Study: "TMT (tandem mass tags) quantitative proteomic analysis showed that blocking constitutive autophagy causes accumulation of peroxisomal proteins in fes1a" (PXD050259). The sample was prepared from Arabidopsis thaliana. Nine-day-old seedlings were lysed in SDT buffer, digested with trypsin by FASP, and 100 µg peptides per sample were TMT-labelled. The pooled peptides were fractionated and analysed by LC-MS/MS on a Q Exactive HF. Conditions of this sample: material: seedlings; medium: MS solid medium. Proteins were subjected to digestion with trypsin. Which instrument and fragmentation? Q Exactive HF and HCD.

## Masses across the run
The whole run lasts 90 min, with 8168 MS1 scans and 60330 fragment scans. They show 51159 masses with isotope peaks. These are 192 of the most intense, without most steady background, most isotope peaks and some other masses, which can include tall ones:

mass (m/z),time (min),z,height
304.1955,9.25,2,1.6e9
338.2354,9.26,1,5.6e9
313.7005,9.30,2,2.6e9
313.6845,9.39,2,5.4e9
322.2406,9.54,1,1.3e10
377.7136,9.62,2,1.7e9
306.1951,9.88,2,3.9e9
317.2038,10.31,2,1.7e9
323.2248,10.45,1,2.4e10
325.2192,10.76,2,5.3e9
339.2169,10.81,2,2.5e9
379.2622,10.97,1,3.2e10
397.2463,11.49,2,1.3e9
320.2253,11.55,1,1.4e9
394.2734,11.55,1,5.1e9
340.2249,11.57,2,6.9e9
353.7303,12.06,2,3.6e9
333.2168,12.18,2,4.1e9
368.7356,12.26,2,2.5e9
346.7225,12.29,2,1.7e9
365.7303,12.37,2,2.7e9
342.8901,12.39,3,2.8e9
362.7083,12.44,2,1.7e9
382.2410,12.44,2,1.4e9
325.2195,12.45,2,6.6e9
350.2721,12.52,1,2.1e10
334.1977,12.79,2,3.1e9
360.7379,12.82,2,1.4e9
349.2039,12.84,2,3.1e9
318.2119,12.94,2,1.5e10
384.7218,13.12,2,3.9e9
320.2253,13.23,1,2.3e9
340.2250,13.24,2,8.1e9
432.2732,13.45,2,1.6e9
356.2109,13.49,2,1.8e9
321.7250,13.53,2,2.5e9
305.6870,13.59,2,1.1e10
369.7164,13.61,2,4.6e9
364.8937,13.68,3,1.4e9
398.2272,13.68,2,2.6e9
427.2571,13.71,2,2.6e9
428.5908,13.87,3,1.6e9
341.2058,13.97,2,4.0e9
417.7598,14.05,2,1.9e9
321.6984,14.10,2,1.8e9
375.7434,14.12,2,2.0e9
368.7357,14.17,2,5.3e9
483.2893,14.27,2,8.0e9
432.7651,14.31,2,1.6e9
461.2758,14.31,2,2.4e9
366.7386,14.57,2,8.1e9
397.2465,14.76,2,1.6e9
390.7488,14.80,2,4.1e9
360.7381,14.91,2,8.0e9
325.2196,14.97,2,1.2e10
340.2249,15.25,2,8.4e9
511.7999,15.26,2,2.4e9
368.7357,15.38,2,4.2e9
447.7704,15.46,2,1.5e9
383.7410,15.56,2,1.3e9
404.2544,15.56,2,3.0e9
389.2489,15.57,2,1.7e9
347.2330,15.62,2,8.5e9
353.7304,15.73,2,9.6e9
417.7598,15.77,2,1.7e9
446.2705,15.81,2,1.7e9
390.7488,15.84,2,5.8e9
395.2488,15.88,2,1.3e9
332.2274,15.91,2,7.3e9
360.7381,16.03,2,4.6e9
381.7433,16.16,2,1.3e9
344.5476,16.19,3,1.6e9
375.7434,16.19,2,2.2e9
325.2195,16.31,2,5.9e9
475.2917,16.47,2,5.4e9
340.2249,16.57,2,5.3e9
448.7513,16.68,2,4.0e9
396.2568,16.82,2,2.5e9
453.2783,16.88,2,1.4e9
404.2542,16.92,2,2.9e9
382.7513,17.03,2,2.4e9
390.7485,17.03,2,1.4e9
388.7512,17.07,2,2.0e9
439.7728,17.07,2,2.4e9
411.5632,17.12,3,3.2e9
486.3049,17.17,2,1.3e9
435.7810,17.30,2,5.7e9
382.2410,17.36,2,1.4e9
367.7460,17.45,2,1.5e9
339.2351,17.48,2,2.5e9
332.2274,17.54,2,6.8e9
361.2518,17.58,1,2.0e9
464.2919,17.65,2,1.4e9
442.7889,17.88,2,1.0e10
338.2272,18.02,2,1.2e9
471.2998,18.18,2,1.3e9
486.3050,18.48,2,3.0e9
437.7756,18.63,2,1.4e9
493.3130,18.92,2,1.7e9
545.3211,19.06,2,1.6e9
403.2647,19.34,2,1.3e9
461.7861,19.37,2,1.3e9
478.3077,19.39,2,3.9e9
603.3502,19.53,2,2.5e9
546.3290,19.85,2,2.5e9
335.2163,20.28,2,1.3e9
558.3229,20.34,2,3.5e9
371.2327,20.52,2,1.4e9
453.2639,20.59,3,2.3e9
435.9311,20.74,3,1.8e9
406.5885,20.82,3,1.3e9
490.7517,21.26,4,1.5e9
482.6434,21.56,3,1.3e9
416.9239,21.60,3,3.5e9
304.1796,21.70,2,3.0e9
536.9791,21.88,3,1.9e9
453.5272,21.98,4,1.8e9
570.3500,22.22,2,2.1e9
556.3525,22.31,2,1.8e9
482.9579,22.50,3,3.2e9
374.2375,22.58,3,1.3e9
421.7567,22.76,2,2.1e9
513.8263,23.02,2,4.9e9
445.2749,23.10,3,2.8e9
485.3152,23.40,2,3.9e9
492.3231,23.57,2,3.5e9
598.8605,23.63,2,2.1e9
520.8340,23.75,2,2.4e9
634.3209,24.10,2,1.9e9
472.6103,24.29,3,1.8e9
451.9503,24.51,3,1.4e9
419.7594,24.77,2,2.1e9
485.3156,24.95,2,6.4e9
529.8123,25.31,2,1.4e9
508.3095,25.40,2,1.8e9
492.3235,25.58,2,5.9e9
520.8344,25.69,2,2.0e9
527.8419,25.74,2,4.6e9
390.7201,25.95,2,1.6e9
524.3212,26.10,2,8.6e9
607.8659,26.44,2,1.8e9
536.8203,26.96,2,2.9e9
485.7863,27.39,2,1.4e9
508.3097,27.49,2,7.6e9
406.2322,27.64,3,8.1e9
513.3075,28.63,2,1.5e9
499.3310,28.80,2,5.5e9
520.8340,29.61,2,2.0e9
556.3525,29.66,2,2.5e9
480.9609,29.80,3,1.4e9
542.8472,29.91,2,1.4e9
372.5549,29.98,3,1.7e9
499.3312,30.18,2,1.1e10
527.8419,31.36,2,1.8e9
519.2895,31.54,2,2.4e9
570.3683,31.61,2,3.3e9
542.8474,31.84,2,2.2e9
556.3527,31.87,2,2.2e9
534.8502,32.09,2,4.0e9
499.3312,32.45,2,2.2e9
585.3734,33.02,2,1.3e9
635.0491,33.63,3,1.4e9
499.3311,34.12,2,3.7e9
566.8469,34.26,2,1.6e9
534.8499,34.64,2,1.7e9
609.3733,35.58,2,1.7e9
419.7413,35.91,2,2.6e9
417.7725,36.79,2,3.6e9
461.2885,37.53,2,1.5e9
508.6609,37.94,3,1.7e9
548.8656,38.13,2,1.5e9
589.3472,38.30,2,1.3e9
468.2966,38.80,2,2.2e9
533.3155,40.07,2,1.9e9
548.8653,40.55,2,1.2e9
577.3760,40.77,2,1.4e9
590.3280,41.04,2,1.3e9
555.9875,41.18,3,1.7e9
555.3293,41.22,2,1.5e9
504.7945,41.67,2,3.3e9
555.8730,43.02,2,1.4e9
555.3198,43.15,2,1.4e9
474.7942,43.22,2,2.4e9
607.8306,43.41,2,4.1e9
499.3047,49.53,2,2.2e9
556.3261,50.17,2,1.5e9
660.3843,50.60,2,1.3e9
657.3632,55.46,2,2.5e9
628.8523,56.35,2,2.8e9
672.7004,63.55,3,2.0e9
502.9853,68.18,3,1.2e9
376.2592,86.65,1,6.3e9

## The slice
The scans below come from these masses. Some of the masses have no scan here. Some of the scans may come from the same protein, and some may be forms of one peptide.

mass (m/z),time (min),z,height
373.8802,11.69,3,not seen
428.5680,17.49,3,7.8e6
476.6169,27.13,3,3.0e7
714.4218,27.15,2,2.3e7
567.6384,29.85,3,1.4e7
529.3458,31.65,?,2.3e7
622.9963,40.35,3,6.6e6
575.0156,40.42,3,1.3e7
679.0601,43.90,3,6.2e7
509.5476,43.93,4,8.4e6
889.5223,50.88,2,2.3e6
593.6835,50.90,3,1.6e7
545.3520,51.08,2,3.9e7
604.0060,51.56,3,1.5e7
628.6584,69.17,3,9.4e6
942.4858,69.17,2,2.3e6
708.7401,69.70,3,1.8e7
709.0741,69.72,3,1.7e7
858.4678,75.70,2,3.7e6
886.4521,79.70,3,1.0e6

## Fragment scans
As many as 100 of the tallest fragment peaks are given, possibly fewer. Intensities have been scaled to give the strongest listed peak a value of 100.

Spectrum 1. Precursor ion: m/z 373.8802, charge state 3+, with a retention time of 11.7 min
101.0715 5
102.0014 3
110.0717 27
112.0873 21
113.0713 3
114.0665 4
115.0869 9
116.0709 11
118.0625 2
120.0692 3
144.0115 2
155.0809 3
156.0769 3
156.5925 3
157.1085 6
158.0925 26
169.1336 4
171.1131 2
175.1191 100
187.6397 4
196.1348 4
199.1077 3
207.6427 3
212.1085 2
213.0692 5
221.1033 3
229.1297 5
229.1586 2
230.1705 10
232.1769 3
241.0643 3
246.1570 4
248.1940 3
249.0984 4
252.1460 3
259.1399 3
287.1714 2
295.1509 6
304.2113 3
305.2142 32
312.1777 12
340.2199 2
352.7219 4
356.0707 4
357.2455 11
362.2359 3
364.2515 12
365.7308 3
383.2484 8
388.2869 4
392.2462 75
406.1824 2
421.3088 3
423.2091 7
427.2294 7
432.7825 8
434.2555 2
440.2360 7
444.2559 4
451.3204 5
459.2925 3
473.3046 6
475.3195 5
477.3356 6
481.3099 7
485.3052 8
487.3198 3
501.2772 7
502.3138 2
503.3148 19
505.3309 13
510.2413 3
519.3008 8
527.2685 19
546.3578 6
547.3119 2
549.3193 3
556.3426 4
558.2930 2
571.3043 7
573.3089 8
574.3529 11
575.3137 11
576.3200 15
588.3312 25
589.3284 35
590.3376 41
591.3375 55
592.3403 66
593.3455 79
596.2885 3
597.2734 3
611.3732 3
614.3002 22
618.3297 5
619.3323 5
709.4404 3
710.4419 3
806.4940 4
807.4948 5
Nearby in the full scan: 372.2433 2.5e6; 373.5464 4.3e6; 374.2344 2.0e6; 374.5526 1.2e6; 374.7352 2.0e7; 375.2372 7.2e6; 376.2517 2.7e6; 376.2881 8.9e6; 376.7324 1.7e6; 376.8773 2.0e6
Sequence: [TMTpro]-SISSQHR selected as M+1
Reliability: 99%
Close rivals: nothing close
Ion assignments: y1 = 175.1191, y2 = 312.1777, y2^2 = 156.5925, y3 = 440.2360, y4 = 527.2685, y5 = 614.3002, b1 = 392.2462, b2 = 505.3309, y1-H2O = 157.1085, y1-NH3 = 158.0925, y2-NH3 = 295.1509, y3-NH3 = 423.2091, y3-NH3^2 = 212.1085, y4-NH3 = 510.2413, y5-H2O = 596.2885, y5-NH3 = 597.2734, b2-H2O = 487.3198, b3-H2O = 574.3529, a1 = 364.2515, a2 = 477.3356, imm Q = 101.0715, imm H = 110.0717, imm R-NH3 = 112.0873, whole tag = 305.2142

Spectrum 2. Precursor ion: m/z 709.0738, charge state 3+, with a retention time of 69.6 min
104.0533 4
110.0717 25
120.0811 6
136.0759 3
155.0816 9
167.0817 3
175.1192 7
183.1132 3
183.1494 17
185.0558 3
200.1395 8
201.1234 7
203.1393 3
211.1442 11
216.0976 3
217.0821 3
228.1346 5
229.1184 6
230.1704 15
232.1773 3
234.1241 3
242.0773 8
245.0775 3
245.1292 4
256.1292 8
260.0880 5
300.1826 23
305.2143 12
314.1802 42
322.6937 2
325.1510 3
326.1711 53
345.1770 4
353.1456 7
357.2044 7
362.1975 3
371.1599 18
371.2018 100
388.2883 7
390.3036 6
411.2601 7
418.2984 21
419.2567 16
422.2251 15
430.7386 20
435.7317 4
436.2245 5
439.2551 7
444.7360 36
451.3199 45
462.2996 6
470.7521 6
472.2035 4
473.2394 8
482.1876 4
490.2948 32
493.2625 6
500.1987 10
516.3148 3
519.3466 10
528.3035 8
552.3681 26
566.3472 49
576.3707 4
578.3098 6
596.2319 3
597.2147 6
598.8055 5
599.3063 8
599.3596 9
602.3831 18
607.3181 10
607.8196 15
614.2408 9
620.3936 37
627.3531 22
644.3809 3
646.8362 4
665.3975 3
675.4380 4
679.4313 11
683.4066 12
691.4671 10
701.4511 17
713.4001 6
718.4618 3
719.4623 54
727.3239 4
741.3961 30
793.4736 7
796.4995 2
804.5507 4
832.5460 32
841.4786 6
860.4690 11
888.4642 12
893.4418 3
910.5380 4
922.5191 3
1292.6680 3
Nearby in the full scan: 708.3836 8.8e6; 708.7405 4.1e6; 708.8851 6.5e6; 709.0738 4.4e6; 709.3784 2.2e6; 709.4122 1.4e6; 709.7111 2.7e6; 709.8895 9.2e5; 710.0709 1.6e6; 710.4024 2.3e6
Sequence: [TMTpro]-ITTVIPGTDENIDK[TMTpro] selected as M+1
Reliability: 99%
Close rivals: nothing close
Ion assignments: y1 = 451.3199, y2 = 566.3472, y3 = 679.4313, y4 = 793.4736, y5 = 922.5191, y9 = 1292.6680, y9^2 = 646.8362, b1 = 418.2984, b2 = 519.3466, b3 = 620.3936, b4 = 719.4623, b5 = 832.5460, b3-H2O = 602.3831, b4-H2O = 701.4511, a1 = 390.3036, a4 = 691.4671, a5 = 804.5507, internal PGT = 256.1292, internal TVIP = 411.2601, internal DENI = 472.2035, internal PGTDE = 500.1987, internal PGTDEN = 614.2408, whole tag = 305.2143

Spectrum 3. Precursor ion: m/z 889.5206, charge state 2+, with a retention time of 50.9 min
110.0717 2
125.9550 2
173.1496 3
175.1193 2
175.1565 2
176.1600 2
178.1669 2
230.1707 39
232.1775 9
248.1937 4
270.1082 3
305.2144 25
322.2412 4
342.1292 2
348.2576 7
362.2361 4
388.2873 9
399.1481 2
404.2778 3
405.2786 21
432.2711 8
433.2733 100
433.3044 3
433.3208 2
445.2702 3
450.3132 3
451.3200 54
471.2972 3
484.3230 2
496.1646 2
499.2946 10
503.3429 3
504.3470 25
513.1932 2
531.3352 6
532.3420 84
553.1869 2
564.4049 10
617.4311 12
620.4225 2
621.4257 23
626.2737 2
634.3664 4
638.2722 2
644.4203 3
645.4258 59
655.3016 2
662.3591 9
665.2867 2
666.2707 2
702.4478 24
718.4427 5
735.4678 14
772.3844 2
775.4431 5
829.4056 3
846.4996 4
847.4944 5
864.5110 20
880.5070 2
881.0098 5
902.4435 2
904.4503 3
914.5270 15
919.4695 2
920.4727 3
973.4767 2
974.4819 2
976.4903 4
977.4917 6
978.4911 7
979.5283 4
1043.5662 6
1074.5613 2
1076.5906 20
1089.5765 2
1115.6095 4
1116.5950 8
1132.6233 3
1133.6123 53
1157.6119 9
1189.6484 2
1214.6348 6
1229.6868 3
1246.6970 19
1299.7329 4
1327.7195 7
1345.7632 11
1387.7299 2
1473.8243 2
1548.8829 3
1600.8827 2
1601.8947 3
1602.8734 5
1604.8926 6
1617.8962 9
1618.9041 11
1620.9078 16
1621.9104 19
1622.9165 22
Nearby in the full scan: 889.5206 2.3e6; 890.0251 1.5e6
Sequence: [TMTpro]-QVIGPDENGLK[TMTpro]
Reliability: 99%
Close rivals: nothing close
Ion assignments: y1 = 451.3200, y2 = 564.4049, y3 = 621.4257, y4 = 735.4678, y5 = 864.5110, y7 = 1076.5906, y8 = 1133.6123, y9 = 1246.6970, y10 = 1345.7632, b1 = 433.2733, b2 = 532.3420, b3 = 645.4258, b4 = 702.4478, b6 = 914.5270, b7 = 1043.5662, b8 = 1157.6119, b9 = 1214.6348, b10 = 1327.7195, y4-NH3 = 718.4427, y5-H2O = 846.4996, y8-H2O = 1115.6095, y8-NH3 = 1116.5950, a1 = 405.2786, a2 = 504.3470, a3 = 617.4311, prec-H2O^2 = 880.5070, prec-NH3^2 = 881.0098, internal GPD = 270.1082, internal PDE = 342.1292, internal GPDE = 399.1481, internal PDENG = 513.1932, internal PDENGL = 626.2737, whole tag = 305.2144

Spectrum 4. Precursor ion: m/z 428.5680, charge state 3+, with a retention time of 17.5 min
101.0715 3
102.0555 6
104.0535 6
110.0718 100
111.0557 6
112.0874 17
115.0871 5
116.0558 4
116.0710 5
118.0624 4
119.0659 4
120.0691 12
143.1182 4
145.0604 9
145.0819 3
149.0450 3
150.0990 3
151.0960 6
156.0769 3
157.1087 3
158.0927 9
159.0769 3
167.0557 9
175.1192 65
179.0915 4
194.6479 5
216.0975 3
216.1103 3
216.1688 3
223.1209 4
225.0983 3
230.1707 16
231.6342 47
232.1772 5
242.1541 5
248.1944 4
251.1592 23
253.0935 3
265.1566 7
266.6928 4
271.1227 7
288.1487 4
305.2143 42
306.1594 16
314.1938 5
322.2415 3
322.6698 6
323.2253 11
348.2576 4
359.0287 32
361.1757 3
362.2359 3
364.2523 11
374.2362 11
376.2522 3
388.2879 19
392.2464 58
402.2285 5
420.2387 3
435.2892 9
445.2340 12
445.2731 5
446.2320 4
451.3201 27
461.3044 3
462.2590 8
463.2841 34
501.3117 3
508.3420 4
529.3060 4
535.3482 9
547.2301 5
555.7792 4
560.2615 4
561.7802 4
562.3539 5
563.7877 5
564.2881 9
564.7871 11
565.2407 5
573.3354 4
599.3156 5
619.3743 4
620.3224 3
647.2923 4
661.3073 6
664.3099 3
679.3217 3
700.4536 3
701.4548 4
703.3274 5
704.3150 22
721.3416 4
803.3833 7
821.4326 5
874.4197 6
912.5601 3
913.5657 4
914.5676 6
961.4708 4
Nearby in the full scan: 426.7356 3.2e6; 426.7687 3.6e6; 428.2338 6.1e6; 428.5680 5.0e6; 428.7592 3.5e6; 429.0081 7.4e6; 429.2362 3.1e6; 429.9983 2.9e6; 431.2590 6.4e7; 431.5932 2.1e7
Sequence: [TMTpro]-SAVGSDMRR selected as M+1
Reliability: 99%
Close rivals: nothing close
Ion assignments: y1 = 175.1192, y3 = 462.2590, y3^2 = 231.6342, y6 = 721.3416, y6^2 = 361.1757, y8^2 = 446.2320, b1 = 392.2464, b2 = 463.2841, b3 = 562.3539, b4 = 619.3743, b6 = 821.4326, y1-H2O = 157.1087, y1-NH3 = 158.0927, y2-NH3 = 314.1938, y3-NH3 = 445.2340, y3-NH3^2 = 223.1209, y4-NH3 = 560.2615, y5-NH3 = 647.2923, y6-H2O = 703.3274, y6-NH3 = 704.3150, y7-NH3 = 803.3833, y8-NH3 = 874.4197, b2-H2O = 445.2731, a1 = 364.2523, a2 = 435.2892, imm M = 104.0535, imm R-NH3 = 112.0874, whole tag = 305.2143

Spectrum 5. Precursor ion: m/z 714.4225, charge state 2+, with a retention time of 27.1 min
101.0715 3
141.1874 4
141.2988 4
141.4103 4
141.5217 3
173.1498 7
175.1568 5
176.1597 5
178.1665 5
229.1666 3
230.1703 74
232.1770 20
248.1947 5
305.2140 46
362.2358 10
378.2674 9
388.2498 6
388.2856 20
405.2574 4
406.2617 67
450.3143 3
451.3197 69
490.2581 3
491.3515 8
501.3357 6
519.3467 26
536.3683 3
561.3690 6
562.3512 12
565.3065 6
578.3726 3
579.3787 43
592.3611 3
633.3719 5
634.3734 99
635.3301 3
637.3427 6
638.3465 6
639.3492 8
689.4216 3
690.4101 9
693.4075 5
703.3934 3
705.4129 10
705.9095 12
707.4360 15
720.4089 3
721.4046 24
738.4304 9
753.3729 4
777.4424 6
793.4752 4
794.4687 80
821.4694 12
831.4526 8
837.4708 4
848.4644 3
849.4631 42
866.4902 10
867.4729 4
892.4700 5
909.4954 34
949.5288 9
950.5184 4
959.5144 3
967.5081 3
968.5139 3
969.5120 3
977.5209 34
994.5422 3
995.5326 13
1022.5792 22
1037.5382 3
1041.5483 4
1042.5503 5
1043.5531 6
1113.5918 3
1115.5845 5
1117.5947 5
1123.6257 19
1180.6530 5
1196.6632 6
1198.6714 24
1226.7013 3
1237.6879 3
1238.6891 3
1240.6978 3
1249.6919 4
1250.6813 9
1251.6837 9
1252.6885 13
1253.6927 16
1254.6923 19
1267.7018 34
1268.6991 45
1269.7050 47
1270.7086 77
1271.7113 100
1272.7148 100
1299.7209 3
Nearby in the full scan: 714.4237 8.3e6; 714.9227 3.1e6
Sequence: [TMTpro]-TIDSQQK[TMTpro]
Reliability: 99%
Close rivals: nothing close
Ion assignments: y1 = 451.3197, y2 = 579.3787, y3 = 707.4360, y4 = 794.4687, y5 = 909.4954, y6 = 1022.5792, b1 = 406.2617, b2 = 519.3467, b3 = 634.3734, b4 = 721.4046, b5 = 849.4631, b6 = 977.5209, y2-H2O = 561.3690, y2-NH3 = 562.3512, y3-H2O = 689.4216, y3-NH3 = 690.4101, y4-NH3 = 777.4424, y5-NH3 = 892.4700, b2-H2O = 501.3357, b4-H2O = 703.3934, b5-H2O = 831.4526, b6-H2O = 959.5144, a1 = 378.2674, a2 = 491.3515, a4 = 693.4075, a5 = 821.4694, a6 = 949.5288, prec-H2O^2 = 705.4129, prec-NH3^2 = 705.9095, imm Q = 101.0715, whole tag = 305.2140

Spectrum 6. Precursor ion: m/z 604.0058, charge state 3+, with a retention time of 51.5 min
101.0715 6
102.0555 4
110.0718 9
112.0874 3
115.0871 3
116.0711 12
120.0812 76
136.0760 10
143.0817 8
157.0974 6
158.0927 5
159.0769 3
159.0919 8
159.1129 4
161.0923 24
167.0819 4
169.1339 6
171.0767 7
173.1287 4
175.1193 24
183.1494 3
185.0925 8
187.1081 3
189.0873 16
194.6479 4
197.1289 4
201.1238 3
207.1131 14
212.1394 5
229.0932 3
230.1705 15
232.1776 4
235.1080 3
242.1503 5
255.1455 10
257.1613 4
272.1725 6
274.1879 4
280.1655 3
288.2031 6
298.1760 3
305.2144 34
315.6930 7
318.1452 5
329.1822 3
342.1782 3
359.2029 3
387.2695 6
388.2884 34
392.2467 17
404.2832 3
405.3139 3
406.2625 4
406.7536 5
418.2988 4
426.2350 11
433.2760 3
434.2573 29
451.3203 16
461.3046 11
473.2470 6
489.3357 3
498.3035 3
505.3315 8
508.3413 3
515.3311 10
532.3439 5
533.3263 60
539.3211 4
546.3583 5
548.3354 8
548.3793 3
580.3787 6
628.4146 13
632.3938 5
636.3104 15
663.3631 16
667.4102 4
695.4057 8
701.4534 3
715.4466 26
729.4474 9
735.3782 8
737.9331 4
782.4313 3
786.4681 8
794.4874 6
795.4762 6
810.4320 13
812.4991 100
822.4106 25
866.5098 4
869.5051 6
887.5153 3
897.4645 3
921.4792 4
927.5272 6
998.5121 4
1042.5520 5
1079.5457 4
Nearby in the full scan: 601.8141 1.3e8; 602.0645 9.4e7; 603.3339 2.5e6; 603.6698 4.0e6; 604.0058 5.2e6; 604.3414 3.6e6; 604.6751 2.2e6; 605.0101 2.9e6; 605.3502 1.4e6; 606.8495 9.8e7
Sequence: TSFK[TMTpro]DDPSLQIVR
Reliability: 99%
Close rivals: nothing close
Ion assignments: y1 = 175.1193, y2 = 274.1879, y3 = 387.2695, y4 = 515.3311, y5 = 628.4146, y6 = 715.4466, y7 = 812.4991, y7^2 = 406.7536, y8 = 927.5272, y9 = 1042.5520, y10^2 = 737.9331, b2 = 189.0873, b6 = 998.5121, y1-NH3 = 158.0927, y2-NH3 = 257.1613, y4-NH3 = 498.3035, y7-H2O = 794.4874, y7-NH3 = 795.4762, b2-H2O = 171.0767, b3-H2O = 318.1452, a2 = 161.0923, internal PSL-H2O = 280.1655, internal PSL = 298.1760, internal SLQ = 329.1822, internal PSLQ = 426.2350, internal PSLQI = 539.3211, internal K[TMTpro]DD = 663.3631, internal SFK[TMTpro] = 667.4102, internal FK[TMTpro]D = 695.4057, internal FK[TMTpro]DD = 810.4320, imm Q = 101.0715, imm R-NH3 = 112.0874, imm F = 120.0812, whole tag = 305.2144

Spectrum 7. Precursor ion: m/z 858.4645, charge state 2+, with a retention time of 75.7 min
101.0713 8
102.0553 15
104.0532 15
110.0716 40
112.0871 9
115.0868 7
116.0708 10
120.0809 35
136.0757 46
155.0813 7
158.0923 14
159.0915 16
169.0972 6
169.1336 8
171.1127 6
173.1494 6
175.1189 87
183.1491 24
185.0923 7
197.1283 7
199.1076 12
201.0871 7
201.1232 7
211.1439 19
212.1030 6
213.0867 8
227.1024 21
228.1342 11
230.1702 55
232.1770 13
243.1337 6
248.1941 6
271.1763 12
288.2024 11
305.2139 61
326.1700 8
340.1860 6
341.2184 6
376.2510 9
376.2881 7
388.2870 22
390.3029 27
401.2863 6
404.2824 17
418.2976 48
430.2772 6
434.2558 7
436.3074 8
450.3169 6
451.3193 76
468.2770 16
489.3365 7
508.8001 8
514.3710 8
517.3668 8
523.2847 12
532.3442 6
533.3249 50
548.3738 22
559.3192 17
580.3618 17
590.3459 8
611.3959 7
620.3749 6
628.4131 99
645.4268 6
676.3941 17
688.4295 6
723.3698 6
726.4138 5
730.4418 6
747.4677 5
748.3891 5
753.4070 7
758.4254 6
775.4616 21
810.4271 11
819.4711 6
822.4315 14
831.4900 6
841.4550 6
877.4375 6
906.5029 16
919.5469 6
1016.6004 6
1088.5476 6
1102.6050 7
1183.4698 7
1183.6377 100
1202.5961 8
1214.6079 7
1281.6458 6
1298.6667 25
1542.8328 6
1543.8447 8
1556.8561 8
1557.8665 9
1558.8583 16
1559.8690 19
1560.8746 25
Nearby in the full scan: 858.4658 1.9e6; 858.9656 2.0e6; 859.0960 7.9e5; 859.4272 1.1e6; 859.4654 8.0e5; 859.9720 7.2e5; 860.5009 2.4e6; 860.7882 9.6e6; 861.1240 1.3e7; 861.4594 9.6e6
Sequence: [TMTpro]-LN[Deamidated]GYGYDNLILR
Reliability: 99%
Close rivals: nothing close
Ion assignments: y1 = 175.1189, y2 = 288.2024, y3 = 401.2863, y4 = 514.3710, y5 = 628.4131, y7 = 906.5029, b1 = 418.2976, b2 = 533.3249, b3 = 590.3459, b4 = 753.4070, b5 = 810.4271, y1-NH3 = 158.0923, y2-NH3 = 271.1763, y6-NH3 = 726.4138, a1 = 390.3029, internal NLI = 341.2184, imm R-NH3 = 112.0871, imm Y = 136.0757, whole tag = 305.2139

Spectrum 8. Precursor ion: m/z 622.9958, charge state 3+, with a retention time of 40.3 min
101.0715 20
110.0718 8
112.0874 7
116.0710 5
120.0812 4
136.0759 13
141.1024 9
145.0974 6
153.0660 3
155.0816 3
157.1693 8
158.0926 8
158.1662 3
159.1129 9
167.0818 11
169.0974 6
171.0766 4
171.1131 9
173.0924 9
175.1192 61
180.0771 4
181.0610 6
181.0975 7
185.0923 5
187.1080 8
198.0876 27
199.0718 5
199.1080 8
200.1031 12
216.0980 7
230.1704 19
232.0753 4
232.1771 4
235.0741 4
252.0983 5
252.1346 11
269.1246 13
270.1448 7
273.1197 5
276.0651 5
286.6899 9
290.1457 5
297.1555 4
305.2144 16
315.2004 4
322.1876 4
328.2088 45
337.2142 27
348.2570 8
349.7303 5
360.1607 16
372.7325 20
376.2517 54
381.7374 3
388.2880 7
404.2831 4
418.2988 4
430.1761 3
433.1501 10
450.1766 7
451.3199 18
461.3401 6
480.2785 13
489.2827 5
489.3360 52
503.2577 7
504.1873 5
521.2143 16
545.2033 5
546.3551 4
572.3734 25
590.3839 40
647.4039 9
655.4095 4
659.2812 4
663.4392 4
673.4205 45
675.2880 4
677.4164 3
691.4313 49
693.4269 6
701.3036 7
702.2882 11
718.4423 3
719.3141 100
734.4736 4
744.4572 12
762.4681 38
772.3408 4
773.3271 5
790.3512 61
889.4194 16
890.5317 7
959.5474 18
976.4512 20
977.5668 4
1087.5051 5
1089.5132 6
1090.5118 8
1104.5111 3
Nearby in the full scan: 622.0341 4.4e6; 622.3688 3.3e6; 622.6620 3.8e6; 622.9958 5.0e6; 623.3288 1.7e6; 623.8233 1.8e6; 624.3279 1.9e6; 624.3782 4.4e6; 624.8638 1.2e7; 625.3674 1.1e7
Sequence: [TMTpro]-AITTAQSVAPTAC[Carbamidomethyl]DR selected as M+1
Reliability: 99%
Close rivals: nothing close
Ion assignments: y1 = 175.1192, y2 = 290.1457, y3 = 450.1766, y4 = 521.2143, y6 = 719.3141, y6^2 = 360.1607, y7 = 790.3512, y8 = 889.4194, y9 = 976.4512, y10 = 1104.5111, b1 = 376.2517, b2 = 489.3360, b3 = 590.3839, b4 = 691.4313, b5 = 762.4681, b6 = 890.5317, b7 = 977.5668, y1-NH3 = 158.0926, y2-NH3 = 273.1197, y3-NH3 = 433.1501, y4-NH3 = 504.1873, y6-H2O = 701.3036, y6-NH3 = 702.2882, y7-H2O = 772.3408, y7-NH3 = 773.3271, b3-H2O = 572.3734, b4-H2O = 673.4205, b5-H2O = 744.4572, b7-H2O = 959.5474, a1 = 348.2570, a2 = 461.3401, a4 = 663.4392, a5 = 734.4736, internal AP-CO = 141.1024, internal TA-CO = 145.0974, internal TA-H2O = 155.0816, internal SV-CO = 159.1129, internal AP = 169.0974, internal VA = 171.1131, internal TA = 173.0924, internal PT-H2O = 181.0975, internal SV = 187.1080, internal QS-H2O = 198.0876, internal PT = 199.1080, internal AQ = 200.1031, internal QS = 216.0980, internal AC[Carbamidomethyl] = 232.0753, internal APT-H2O = 252.1346, internal APT = 270.1448, internal C[Carbamidomethyl]D = 276.0651, internal PTAC[Carbamidomethyl] = 430.1761, internal PTAC[Carbamidomethyl]D = 545.2033, imm Q = 101.0715, imm R-NH3 = 112.0874, whole tag = 305.2144

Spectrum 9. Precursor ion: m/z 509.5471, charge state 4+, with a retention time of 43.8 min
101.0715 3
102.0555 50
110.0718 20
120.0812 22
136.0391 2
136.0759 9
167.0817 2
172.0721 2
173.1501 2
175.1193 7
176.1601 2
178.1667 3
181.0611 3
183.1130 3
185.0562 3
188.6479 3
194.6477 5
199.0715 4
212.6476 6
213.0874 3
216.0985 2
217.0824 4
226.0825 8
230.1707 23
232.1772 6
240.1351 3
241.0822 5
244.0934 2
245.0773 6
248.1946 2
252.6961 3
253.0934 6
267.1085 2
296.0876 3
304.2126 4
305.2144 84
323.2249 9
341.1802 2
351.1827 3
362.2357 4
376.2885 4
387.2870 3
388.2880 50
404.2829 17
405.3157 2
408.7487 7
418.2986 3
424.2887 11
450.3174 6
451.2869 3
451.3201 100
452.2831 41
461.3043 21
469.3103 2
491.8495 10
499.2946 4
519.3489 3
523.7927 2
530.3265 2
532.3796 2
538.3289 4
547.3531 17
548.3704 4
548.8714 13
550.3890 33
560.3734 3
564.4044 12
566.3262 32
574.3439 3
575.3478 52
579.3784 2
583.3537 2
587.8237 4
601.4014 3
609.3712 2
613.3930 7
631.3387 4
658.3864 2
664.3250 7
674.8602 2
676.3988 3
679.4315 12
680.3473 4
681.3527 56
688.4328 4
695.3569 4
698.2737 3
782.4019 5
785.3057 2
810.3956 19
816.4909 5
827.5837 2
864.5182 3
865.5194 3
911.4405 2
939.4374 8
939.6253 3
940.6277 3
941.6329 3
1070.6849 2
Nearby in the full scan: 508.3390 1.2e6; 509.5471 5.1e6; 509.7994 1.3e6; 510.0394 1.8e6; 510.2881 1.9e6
Sequence: [TMTpro]-FNDEENK[TMTpro]VK[TMTpro]
Reliability: 99%
Close rivals: nothing close
Ion assignments: y1 = 451.3201, y2 = 550.3890, y3^2 = 491.8495, y4^2 = 548.8714, y5^2 = 613.3930, b1 = 452.2831, b2 = 566.3262, b3 = 681.3527, b4 = 810.3956, b5 = 939.4374, y2-H2O = 532.3796, b3-NH3 = 664.3250, a1 = 424.2887, a2 = 538.3289, a4 = 782.4019, a5 = 911.4405, internal ENK[TMTpro]-H2O = 658.3864, internal ENK[TMTpro] = 676.3988, imm E = 102.0555, imm F = 120.0812, whole tag = 305.2144

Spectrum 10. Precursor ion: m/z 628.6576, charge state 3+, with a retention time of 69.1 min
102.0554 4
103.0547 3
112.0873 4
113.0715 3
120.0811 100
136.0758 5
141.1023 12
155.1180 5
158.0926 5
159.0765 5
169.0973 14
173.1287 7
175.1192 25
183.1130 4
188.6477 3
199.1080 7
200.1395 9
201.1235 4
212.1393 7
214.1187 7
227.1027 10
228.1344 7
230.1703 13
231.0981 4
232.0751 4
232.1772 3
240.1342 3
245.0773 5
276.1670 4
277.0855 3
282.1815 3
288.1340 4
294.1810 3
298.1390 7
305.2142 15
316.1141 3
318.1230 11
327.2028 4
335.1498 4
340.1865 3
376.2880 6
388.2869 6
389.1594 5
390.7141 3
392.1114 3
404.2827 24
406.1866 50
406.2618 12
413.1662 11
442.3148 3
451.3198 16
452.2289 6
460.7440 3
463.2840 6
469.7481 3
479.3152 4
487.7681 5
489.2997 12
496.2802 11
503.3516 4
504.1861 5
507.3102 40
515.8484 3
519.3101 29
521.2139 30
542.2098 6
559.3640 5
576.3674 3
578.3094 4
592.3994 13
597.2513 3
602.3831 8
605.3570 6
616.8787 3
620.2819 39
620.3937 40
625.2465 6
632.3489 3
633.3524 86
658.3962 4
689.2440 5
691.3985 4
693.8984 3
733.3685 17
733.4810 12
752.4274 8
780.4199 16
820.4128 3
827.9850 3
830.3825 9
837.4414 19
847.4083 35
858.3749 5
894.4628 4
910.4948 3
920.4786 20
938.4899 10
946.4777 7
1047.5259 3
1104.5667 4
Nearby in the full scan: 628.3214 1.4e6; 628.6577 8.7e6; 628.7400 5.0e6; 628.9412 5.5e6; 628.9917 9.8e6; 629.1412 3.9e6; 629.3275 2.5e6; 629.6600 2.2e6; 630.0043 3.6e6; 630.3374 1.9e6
Sequence: [TMTpro]-VDNFGTVNLVDAC[Carbamidomethyl]R
Reliability: 99%
Close rivals: nothing close
Ion assignments: y1 = 175.1192, y2 = 335.1498, y3 = 406.1866, y4 = 521.2139, y5 = 620.2819, y6 = 733.3685, y7 = 847.4083, y8 = 946.4777, y9 = 1047.5259, b1 = 404.2827, b2 = 519.3101, b3 = 633.3524, b4 = 780.4199, b5 = 837.4414, b6 = 938.4899, y1-NH3 = 158.0926, y2-NH3 = 318.1230, y3-NH3 = 389.1594, y4-NH3 = 504.1861, y7-NH3 = 830.3825, b5-NH3 = 820.4128, b6-H2O = 920.4786, a1 = 376.2880, a3 = 605.3570, a4 = 752.4274, a6 = 910.4948, internal GT = 159.0765, internal TV-CO = 173.1287, internal TV-H2O = 183.1130, internal NL-CO = 200.1395, internal TV = 201.1235, internal VN = 214.1187, internal NL = 228.1344, internal AC[Carbamidomethyl] = 232.0751, internal VNL = 327.2028, imm R-NH3 = 112.0873, imm F = 120.0811, whole tag = 305.2142

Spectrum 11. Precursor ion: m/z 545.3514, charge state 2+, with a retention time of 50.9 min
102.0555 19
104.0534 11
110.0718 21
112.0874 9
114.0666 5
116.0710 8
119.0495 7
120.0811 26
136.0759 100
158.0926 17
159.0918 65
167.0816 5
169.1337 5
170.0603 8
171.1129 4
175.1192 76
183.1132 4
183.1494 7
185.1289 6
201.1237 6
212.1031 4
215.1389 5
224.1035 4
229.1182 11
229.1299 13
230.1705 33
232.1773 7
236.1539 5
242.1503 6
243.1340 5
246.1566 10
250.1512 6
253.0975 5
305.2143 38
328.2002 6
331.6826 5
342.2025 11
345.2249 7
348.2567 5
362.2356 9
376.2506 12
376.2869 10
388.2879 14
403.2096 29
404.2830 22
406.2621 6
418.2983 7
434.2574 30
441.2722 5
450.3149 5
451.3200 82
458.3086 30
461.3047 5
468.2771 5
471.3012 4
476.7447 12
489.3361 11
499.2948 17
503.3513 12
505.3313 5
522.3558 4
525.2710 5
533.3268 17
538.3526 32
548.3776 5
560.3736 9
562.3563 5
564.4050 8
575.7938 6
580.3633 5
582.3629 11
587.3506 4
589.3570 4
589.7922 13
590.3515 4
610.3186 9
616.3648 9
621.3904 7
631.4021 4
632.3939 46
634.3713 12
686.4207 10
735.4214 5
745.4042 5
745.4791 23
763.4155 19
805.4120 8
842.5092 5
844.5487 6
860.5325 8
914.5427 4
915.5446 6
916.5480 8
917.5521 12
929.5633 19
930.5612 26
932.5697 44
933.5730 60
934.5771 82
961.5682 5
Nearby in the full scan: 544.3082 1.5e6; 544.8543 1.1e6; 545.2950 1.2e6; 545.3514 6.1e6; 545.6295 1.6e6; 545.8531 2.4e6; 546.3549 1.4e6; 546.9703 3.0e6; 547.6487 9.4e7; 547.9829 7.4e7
Sequence: [TMTpro]-VVEIVAR
Reliability: 99%
Close rivals: nothing close
Ion assignments: y1 = 175.1192, y2 = 246.1566, y3 = 345.2249, y4 = 458.3086, y5 = 587.3506, y6 = 686.4207, b1 = 404.2830, b2 = 503.3513, b3 = 632.3939, b4 = 745.4791, b5 = 844.5487, y1-NH3 = 158.0926, y2-NH3 = 229.1299, y3-NH3 = 328.2002, a1 = 376.2869, imm E = 102.0555, imm R-NH3 = 112.0874, whole tag = 305.2143

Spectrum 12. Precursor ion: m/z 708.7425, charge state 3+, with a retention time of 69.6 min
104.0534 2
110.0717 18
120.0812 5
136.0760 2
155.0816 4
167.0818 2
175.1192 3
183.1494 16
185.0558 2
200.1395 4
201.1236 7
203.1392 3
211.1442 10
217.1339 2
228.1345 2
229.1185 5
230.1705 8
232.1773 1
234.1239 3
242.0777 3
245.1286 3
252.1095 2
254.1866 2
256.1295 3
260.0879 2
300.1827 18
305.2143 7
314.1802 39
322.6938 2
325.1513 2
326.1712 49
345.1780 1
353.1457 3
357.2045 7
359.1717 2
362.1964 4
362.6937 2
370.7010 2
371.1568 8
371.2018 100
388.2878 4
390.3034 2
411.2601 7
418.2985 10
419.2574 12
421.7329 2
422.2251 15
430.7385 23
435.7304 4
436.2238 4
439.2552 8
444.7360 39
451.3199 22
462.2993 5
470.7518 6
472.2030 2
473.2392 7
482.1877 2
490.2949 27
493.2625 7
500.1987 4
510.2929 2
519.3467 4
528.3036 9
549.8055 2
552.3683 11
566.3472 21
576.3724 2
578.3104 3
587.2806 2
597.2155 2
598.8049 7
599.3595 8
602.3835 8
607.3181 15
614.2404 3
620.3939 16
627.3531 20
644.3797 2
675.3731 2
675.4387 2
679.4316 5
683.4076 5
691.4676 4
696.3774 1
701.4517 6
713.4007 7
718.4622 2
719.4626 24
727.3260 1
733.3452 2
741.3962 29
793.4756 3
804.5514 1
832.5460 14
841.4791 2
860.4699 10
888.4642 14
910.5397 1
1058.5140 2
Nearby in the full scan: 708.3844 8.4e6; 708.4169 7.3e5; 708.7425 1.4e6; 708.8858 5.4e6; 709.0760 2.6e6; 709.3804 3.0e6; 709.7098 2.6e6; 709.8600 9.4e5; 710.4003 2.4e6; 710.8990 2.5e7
Sequence: [TMTpro]-ITTVIPGTDENIDK[TMTpro]
Reliability: 99%
Close rivals: nothing close
Ion assignments: y1 = 451.3199, y2 = 566.3472, y3 = 679.4316, y4 = 793.4756, b1 = 418.2985, b2 = 519.3467, b3 = 620.3939, b4 = 719.4626, b5 = 832.5460, b3-H2O = 602.3835, b4-H2O = 701.4517, a1 = 390.3034, a4 = 691.4676, a5 = 804.5514, whole tag = 305.2143

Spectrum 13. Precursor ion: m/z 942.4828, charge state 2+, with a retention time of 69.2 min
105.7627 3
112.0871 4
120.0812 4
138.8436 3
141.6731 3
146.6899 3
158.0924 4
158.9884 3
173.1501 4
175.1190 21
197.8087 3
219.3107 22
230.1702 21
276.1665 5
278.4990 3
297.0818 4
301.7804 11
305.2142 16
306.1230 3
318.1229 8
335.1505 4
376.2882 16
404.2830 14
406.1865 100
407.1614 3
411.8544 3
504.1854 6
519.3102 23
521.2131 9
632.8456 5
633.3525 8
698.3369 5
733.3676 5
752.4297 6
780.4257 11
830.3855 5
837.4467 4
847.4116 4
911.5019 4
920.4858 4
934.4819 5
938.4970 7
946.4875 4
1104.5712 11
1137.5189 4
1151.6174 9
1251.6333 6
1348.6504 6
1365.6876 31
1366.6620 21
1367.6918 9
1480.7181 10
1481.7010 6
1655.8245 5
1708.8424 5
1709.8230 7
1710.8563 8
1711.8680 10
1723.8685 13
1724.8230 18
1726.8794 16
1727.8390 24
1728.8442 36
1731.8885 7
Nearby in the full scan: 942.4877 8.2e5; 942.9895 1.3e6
Same neutral mass as scan 10, in a different charge state and at about the same time. Shared peaks include that scan's b6, y1, y2, y3, y4, y6, y7 and y8.
Sequence: [TMTpro]-VDNFGTVNLVDAC[Carbamidomethyl]R
Reliability: 99%
Close rivals: nothing close
Ion assignments: y1 = 175.1190, y2 = 335.1505, y3 = 406.1865, y4 = 521.2131, y6 = 733.3676, y7 = 847.4116, y8 = 946.4875, y11 = 1251.6333, b1 = 404.2830, b2 = 519.3102, b3 = 633.3525, b4 = 780.4257, b5 = 837.4467, b6 = 938.4970, b8 = 1151.6174, b13 = 1709.8230, y1-NH3 = 158.0924, y2-NH3 = 318.1229, y4-NH3 = 504.1854, y7-NH3 = 830.3855, y12-NH3 = 1348.6504, b6-H2O = 920.4858, a1 = 376.2882, a4 = 752.4297, imm R-NH3 = 112.0871, imm F = 120.0812, whole tag = 305.2142

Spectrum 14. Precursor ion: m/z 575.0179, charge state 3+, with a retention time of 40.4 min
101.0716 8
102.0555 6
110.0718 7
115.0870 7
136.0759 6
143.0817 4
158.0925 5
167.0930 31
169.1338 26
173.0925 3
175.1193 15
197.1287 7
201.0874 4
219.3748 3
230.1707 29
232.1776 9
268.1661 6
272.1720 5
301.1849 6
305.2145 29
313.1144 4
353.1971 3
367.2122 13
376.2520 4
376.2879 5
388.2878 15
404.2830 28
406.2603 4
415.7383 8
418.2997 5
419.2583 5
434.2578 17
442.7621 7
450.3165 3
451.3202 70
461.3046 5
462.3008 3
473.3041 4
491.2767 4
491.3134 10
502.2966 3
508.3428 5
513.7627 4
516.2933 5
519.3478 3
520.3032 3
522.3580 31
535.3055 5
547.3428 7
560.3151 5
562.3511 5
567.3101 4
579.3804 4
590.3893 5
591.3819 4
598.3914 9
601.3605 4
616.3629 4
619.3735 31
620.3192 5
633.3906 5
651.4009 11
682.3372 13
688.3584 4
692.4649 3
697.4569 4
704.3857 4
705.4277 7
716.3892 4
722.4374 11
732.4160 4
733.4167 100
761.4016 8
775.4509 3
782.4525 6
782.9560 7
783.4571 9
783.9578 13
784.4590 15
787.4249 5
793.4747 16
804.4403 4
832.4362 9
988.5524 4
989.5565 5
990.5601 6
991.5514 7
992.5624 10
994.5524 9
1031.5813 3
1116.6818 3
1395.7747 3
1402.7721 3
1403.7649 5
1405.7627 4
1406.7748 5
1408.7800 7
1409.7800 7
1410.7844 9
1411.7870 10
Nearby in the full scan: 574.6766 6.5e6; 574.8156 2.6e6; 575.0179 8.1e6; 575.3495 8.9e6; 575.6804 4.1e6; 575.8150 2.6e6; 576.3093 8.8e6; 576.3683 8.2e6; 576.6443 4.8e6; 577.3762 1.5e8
Sequence: [TMTpro]-ERDVVQLQK[TMTpro]
Reliability: 85%
Close rivals: another sequence or form 15%
Ion assignments: y1 = 451.3202, y2 = 579.3804, y3 = 692.4649, b1 = 434.2578, b3^2 = 353.1971, b6 = 1031.5813, b6^2 = 516.2933, y2-NH3 = 562.3511, b3-NH3 = 688.3584, b4-NH3 = 787.4249, a1 = 406.2603, imm Q = 101.0716, imm E = 102.0555, whole tag = 305.2145

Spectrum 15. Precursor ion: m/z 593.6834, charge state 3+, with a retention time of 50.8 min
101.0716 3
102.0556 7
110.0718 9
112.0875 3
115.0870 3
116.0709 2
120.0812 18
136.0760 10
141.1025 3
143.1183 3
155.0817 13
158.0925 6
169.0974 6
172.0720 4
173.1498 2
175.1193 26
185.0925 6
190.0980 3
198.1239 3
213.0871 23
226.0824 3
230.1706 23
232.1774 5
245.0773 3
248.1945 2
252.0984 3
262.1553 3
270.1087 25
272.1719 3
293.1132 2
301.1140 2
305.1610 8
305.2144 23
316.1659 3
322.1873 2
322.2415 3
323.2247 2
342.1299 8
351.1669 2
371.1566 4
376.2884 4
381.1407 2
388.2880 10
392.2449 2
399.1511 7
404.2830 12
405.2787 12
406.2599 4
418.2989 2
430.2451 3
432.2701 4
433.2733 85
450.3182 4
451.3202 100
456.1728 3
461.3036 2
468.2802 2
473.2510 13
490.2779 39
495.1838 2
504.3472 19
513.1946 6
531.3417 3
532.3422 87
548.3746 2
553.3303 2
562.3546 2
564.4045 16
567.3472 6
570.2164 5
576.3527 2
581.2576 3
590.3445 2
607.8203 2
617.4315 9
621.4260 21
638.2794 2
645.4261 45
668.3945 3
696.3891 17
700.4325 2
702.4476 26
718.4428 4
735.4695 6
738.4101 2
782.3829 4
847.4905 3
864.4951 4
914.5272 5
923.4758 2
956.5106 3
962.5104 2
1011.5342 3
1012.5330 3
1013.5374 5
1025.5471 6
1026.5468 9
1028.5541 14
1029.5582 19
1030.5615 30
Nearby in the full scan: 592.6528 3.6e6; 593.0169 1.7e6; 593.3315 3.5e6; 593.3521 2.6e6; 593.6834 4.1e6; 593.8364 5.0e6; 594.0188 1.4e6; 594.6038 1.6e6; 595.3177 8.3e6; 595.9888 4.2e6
Sequence: [TMTpro]-QVIGPDENGLK[TMTpro] selected as M+1
Reliability: 99%
Close rivals: nothing close
Ion assignments: y1 = 451.3202, y2 = 564.4045, y3 = 621.4260, y4 = 735.4695, y6^2 = 490.2779, b1 = 433.2733, b2 = 532.3422, b3 = 645.4261, b4 = 702.4476, b6 = 914.5272, y4-NH3 = 718.4428, y5-NH3 = 847.4905, y6-NH3 = 962.5104, b7-NH3 = 1026.5468, a1 = 405.2787, a2 = 504.3472, a3 = 617.4315, internal GP = 155.0817, internal NG = 172.0720, internal PD-CO = 185.0925, internal PD = 213.0871, internal DE = 245.0773, internal GPD = 270.1087, internal ENG = 301.1140, internal PDE = 342.1299, internal GPDE = 399.1511, internal PDEN = 456.1728, internal PDENG = 513.1946, imm Q = 101.0716, imm E = 102.0556, whole tag = 305.2144

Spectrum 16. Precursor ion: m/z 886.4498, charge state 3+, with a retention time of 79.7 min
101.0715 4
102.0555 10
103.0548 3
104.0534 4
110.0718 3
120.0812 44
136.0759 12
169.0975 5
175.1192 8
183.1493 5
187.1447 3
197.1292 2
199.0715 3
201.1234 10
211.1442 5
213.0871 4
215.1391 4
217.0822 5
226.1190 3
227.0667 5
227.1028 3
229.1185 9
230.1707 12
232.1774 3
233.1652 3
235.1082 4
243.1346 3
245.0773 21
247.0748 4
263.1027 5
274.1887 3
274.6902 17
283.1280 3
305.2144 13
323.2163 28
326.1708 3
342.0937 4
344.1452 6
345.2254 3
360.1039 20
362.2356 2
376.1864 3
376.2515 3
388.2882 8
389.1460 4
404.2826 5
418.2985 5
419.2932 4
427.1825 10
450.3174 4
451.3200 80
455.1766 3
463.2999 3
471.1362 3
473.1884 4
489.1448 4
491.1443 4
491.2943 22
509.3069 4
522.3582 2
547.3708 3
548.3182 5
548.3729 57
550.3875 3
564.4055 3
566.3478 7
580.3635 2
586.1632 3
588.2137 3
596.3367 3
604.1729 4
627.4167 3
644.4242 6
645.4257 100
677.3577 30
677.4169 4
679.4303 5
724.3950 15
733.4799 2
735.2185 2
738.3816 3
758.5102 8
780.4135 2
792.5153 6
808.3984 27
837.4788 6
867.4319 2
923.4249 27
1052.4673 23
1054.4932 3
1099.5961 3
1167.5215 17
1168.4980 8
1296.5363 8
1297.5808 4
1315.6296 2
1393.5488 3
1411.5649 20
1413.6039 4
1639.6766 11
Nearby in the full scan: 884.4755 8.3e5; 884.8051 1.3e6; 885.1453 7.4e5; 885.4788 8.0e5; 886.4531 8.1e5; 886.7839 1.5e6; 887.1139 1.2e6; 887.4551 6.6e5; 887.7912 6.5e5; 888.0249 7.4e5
Sequence: [TMTpro]-WGEMDEDEDLDFLLPPK[TMTpro]
Reliability: 99%
Close rivals: nothing close
Ion assignments: y1 = 451.3200, y2 = 548.3729, y2^2 = 274.6902, y3 = 645.4257, y3^2 = 323.2163, y4 = 758.5102, b1 = 491.2943, b2 = 548.3182, b3 = 677.3577, b4 = 808.3984, b5 = 923.4249, b6 = 1052.4673, b8 = 1296.5363, b9 = 1411.5649, b11 = 1639.6766, y3-H2O = 627.4167, b9-H2O = 1393.5488, a1 = 463.2999, internal LP-CO = 183.1493, internal DL-CO = 201.1234, internal LP = 211.1442, internal DE-CO = 217.0822, internal DE-H2O = 227.0667, internal DL = 229.1185, internal DF-CO = 235.1082, internal DE = 245.0773, internal MD = 247.0748, internal DF = 263.1027, internal DED-H2O = 342.0937, internal DLD = 344.1452, internal DED = 360.1039, internal LDF = 376.1864, internal DEDL = 473.1884, internal DEDE = 489.1448, internal MDED = 491.1443, imm E = 102.0555, imm M = 104.0534, imm F = 120.0812, whole tag = 305.2144

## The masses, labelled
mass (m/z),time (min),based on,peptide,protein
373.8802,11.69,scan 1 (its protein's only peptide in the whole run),[TMTpro]-SISSQHR selected as M+1,PVA22 (rests on one peptide)
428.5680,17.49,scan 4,[TMTpro]-SAVGSDMRR selected as M+1,EIF3G1
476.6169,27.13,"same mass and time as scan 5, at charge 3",[TMTpro]-TIDSQQK[TMTpro],EIF3G1
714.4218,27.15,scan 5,[TMTpro]-TIDSQQK[TMTpro],EIF3G1
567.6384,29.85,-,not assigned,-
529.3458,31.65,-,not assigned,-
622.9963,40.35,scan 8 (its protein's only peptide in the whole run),[TMTpro]-AITTAQSVAPTAC[Carbamidomethyl]DR selected as M+1,AHASS2 (rests on one peptide)
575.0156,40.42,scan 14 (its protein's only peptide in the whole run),[TMTpro]-ERDVVQLQK[TMTpro],PVA22 (rests on one peptide)
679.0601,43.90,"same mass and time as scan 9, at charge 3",[TMTpro]-FNDEENK[TMTpro]VK[TMTpro],EIF3G1
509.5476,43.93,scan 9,[TMTpro]-FNDEENK[TMTpro]VK[TMTpro],EIF3G1
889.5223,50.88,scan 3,[TMTpro]-QVIGPDENGLK[TMTpro],EIF3G1
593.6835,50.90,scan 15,[TMTpro]-QVIGPDENGLK[TMTpro] selected as M+1,EIF3G1
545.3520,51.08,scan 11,[TMTpro]-VVEIVAR,At2g34460
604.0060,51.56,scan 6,TSFK[TMTpro]DDPSLQIVR,At2g34460
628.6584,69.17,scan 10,[TMTpro]-VDNFGTVNLVDAC[Carbamidomethyl]R,At2g34460
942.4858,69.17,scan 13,[TMTpro]-VDNFGTVNLVDAC[Carbamidomethyl]R,At2g34460
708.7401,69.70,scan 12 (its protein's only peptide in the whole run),[TMTpro]-ITTVIPGTDENIDK[TMTpro],AHASS2 (rests on one peptide)
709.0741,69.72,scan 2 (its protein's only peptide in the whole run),[TMTpro]-ITTVIPGTDENIDK[TMTpro] selected as M+1,AHASS2 (rests on one peptide)
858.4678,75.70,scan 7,[TMTpro]-LN[Deamidated]GYGYDNLILR,EIF3G1
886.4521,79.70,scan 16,[TMTpro]-WGEMDEDEDLDFLLPPK[TMTpro],EIF3G1

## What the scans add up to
- Scans 1 and 14: 2 peptides of Vesicle-associated protein 2-2 (PVA22, B9DHD7). These scans cover residues 281-289 and 336-342 of its 386 residues.
- Scans 2, 8 and 12: 2 peptides of Acetolactate synthase small subunit 2, chloroplastic (AHASS2, Q9FFF4). These scans cover residues 59-73 and 351-364 of its 477 residues.
- Scans 3, 4, 5, 7, 9, 15 and 16: 6 peptides of Eukaryotic translation initiation factor 3 subunit G (EIF3G1, F4J6A1). These scans cover residues 2-8, 14-41, 48-56, 227-235 and 301-312 of its 321 residues.
- Scans 6, 10, 11 and 13: 3 peptides of Uncharacterized protein At2g34460, chloroplastic (At2g34460, Q8H124). These scans cover residues 85-97, 136-149 and 256-262 of its 280 residues.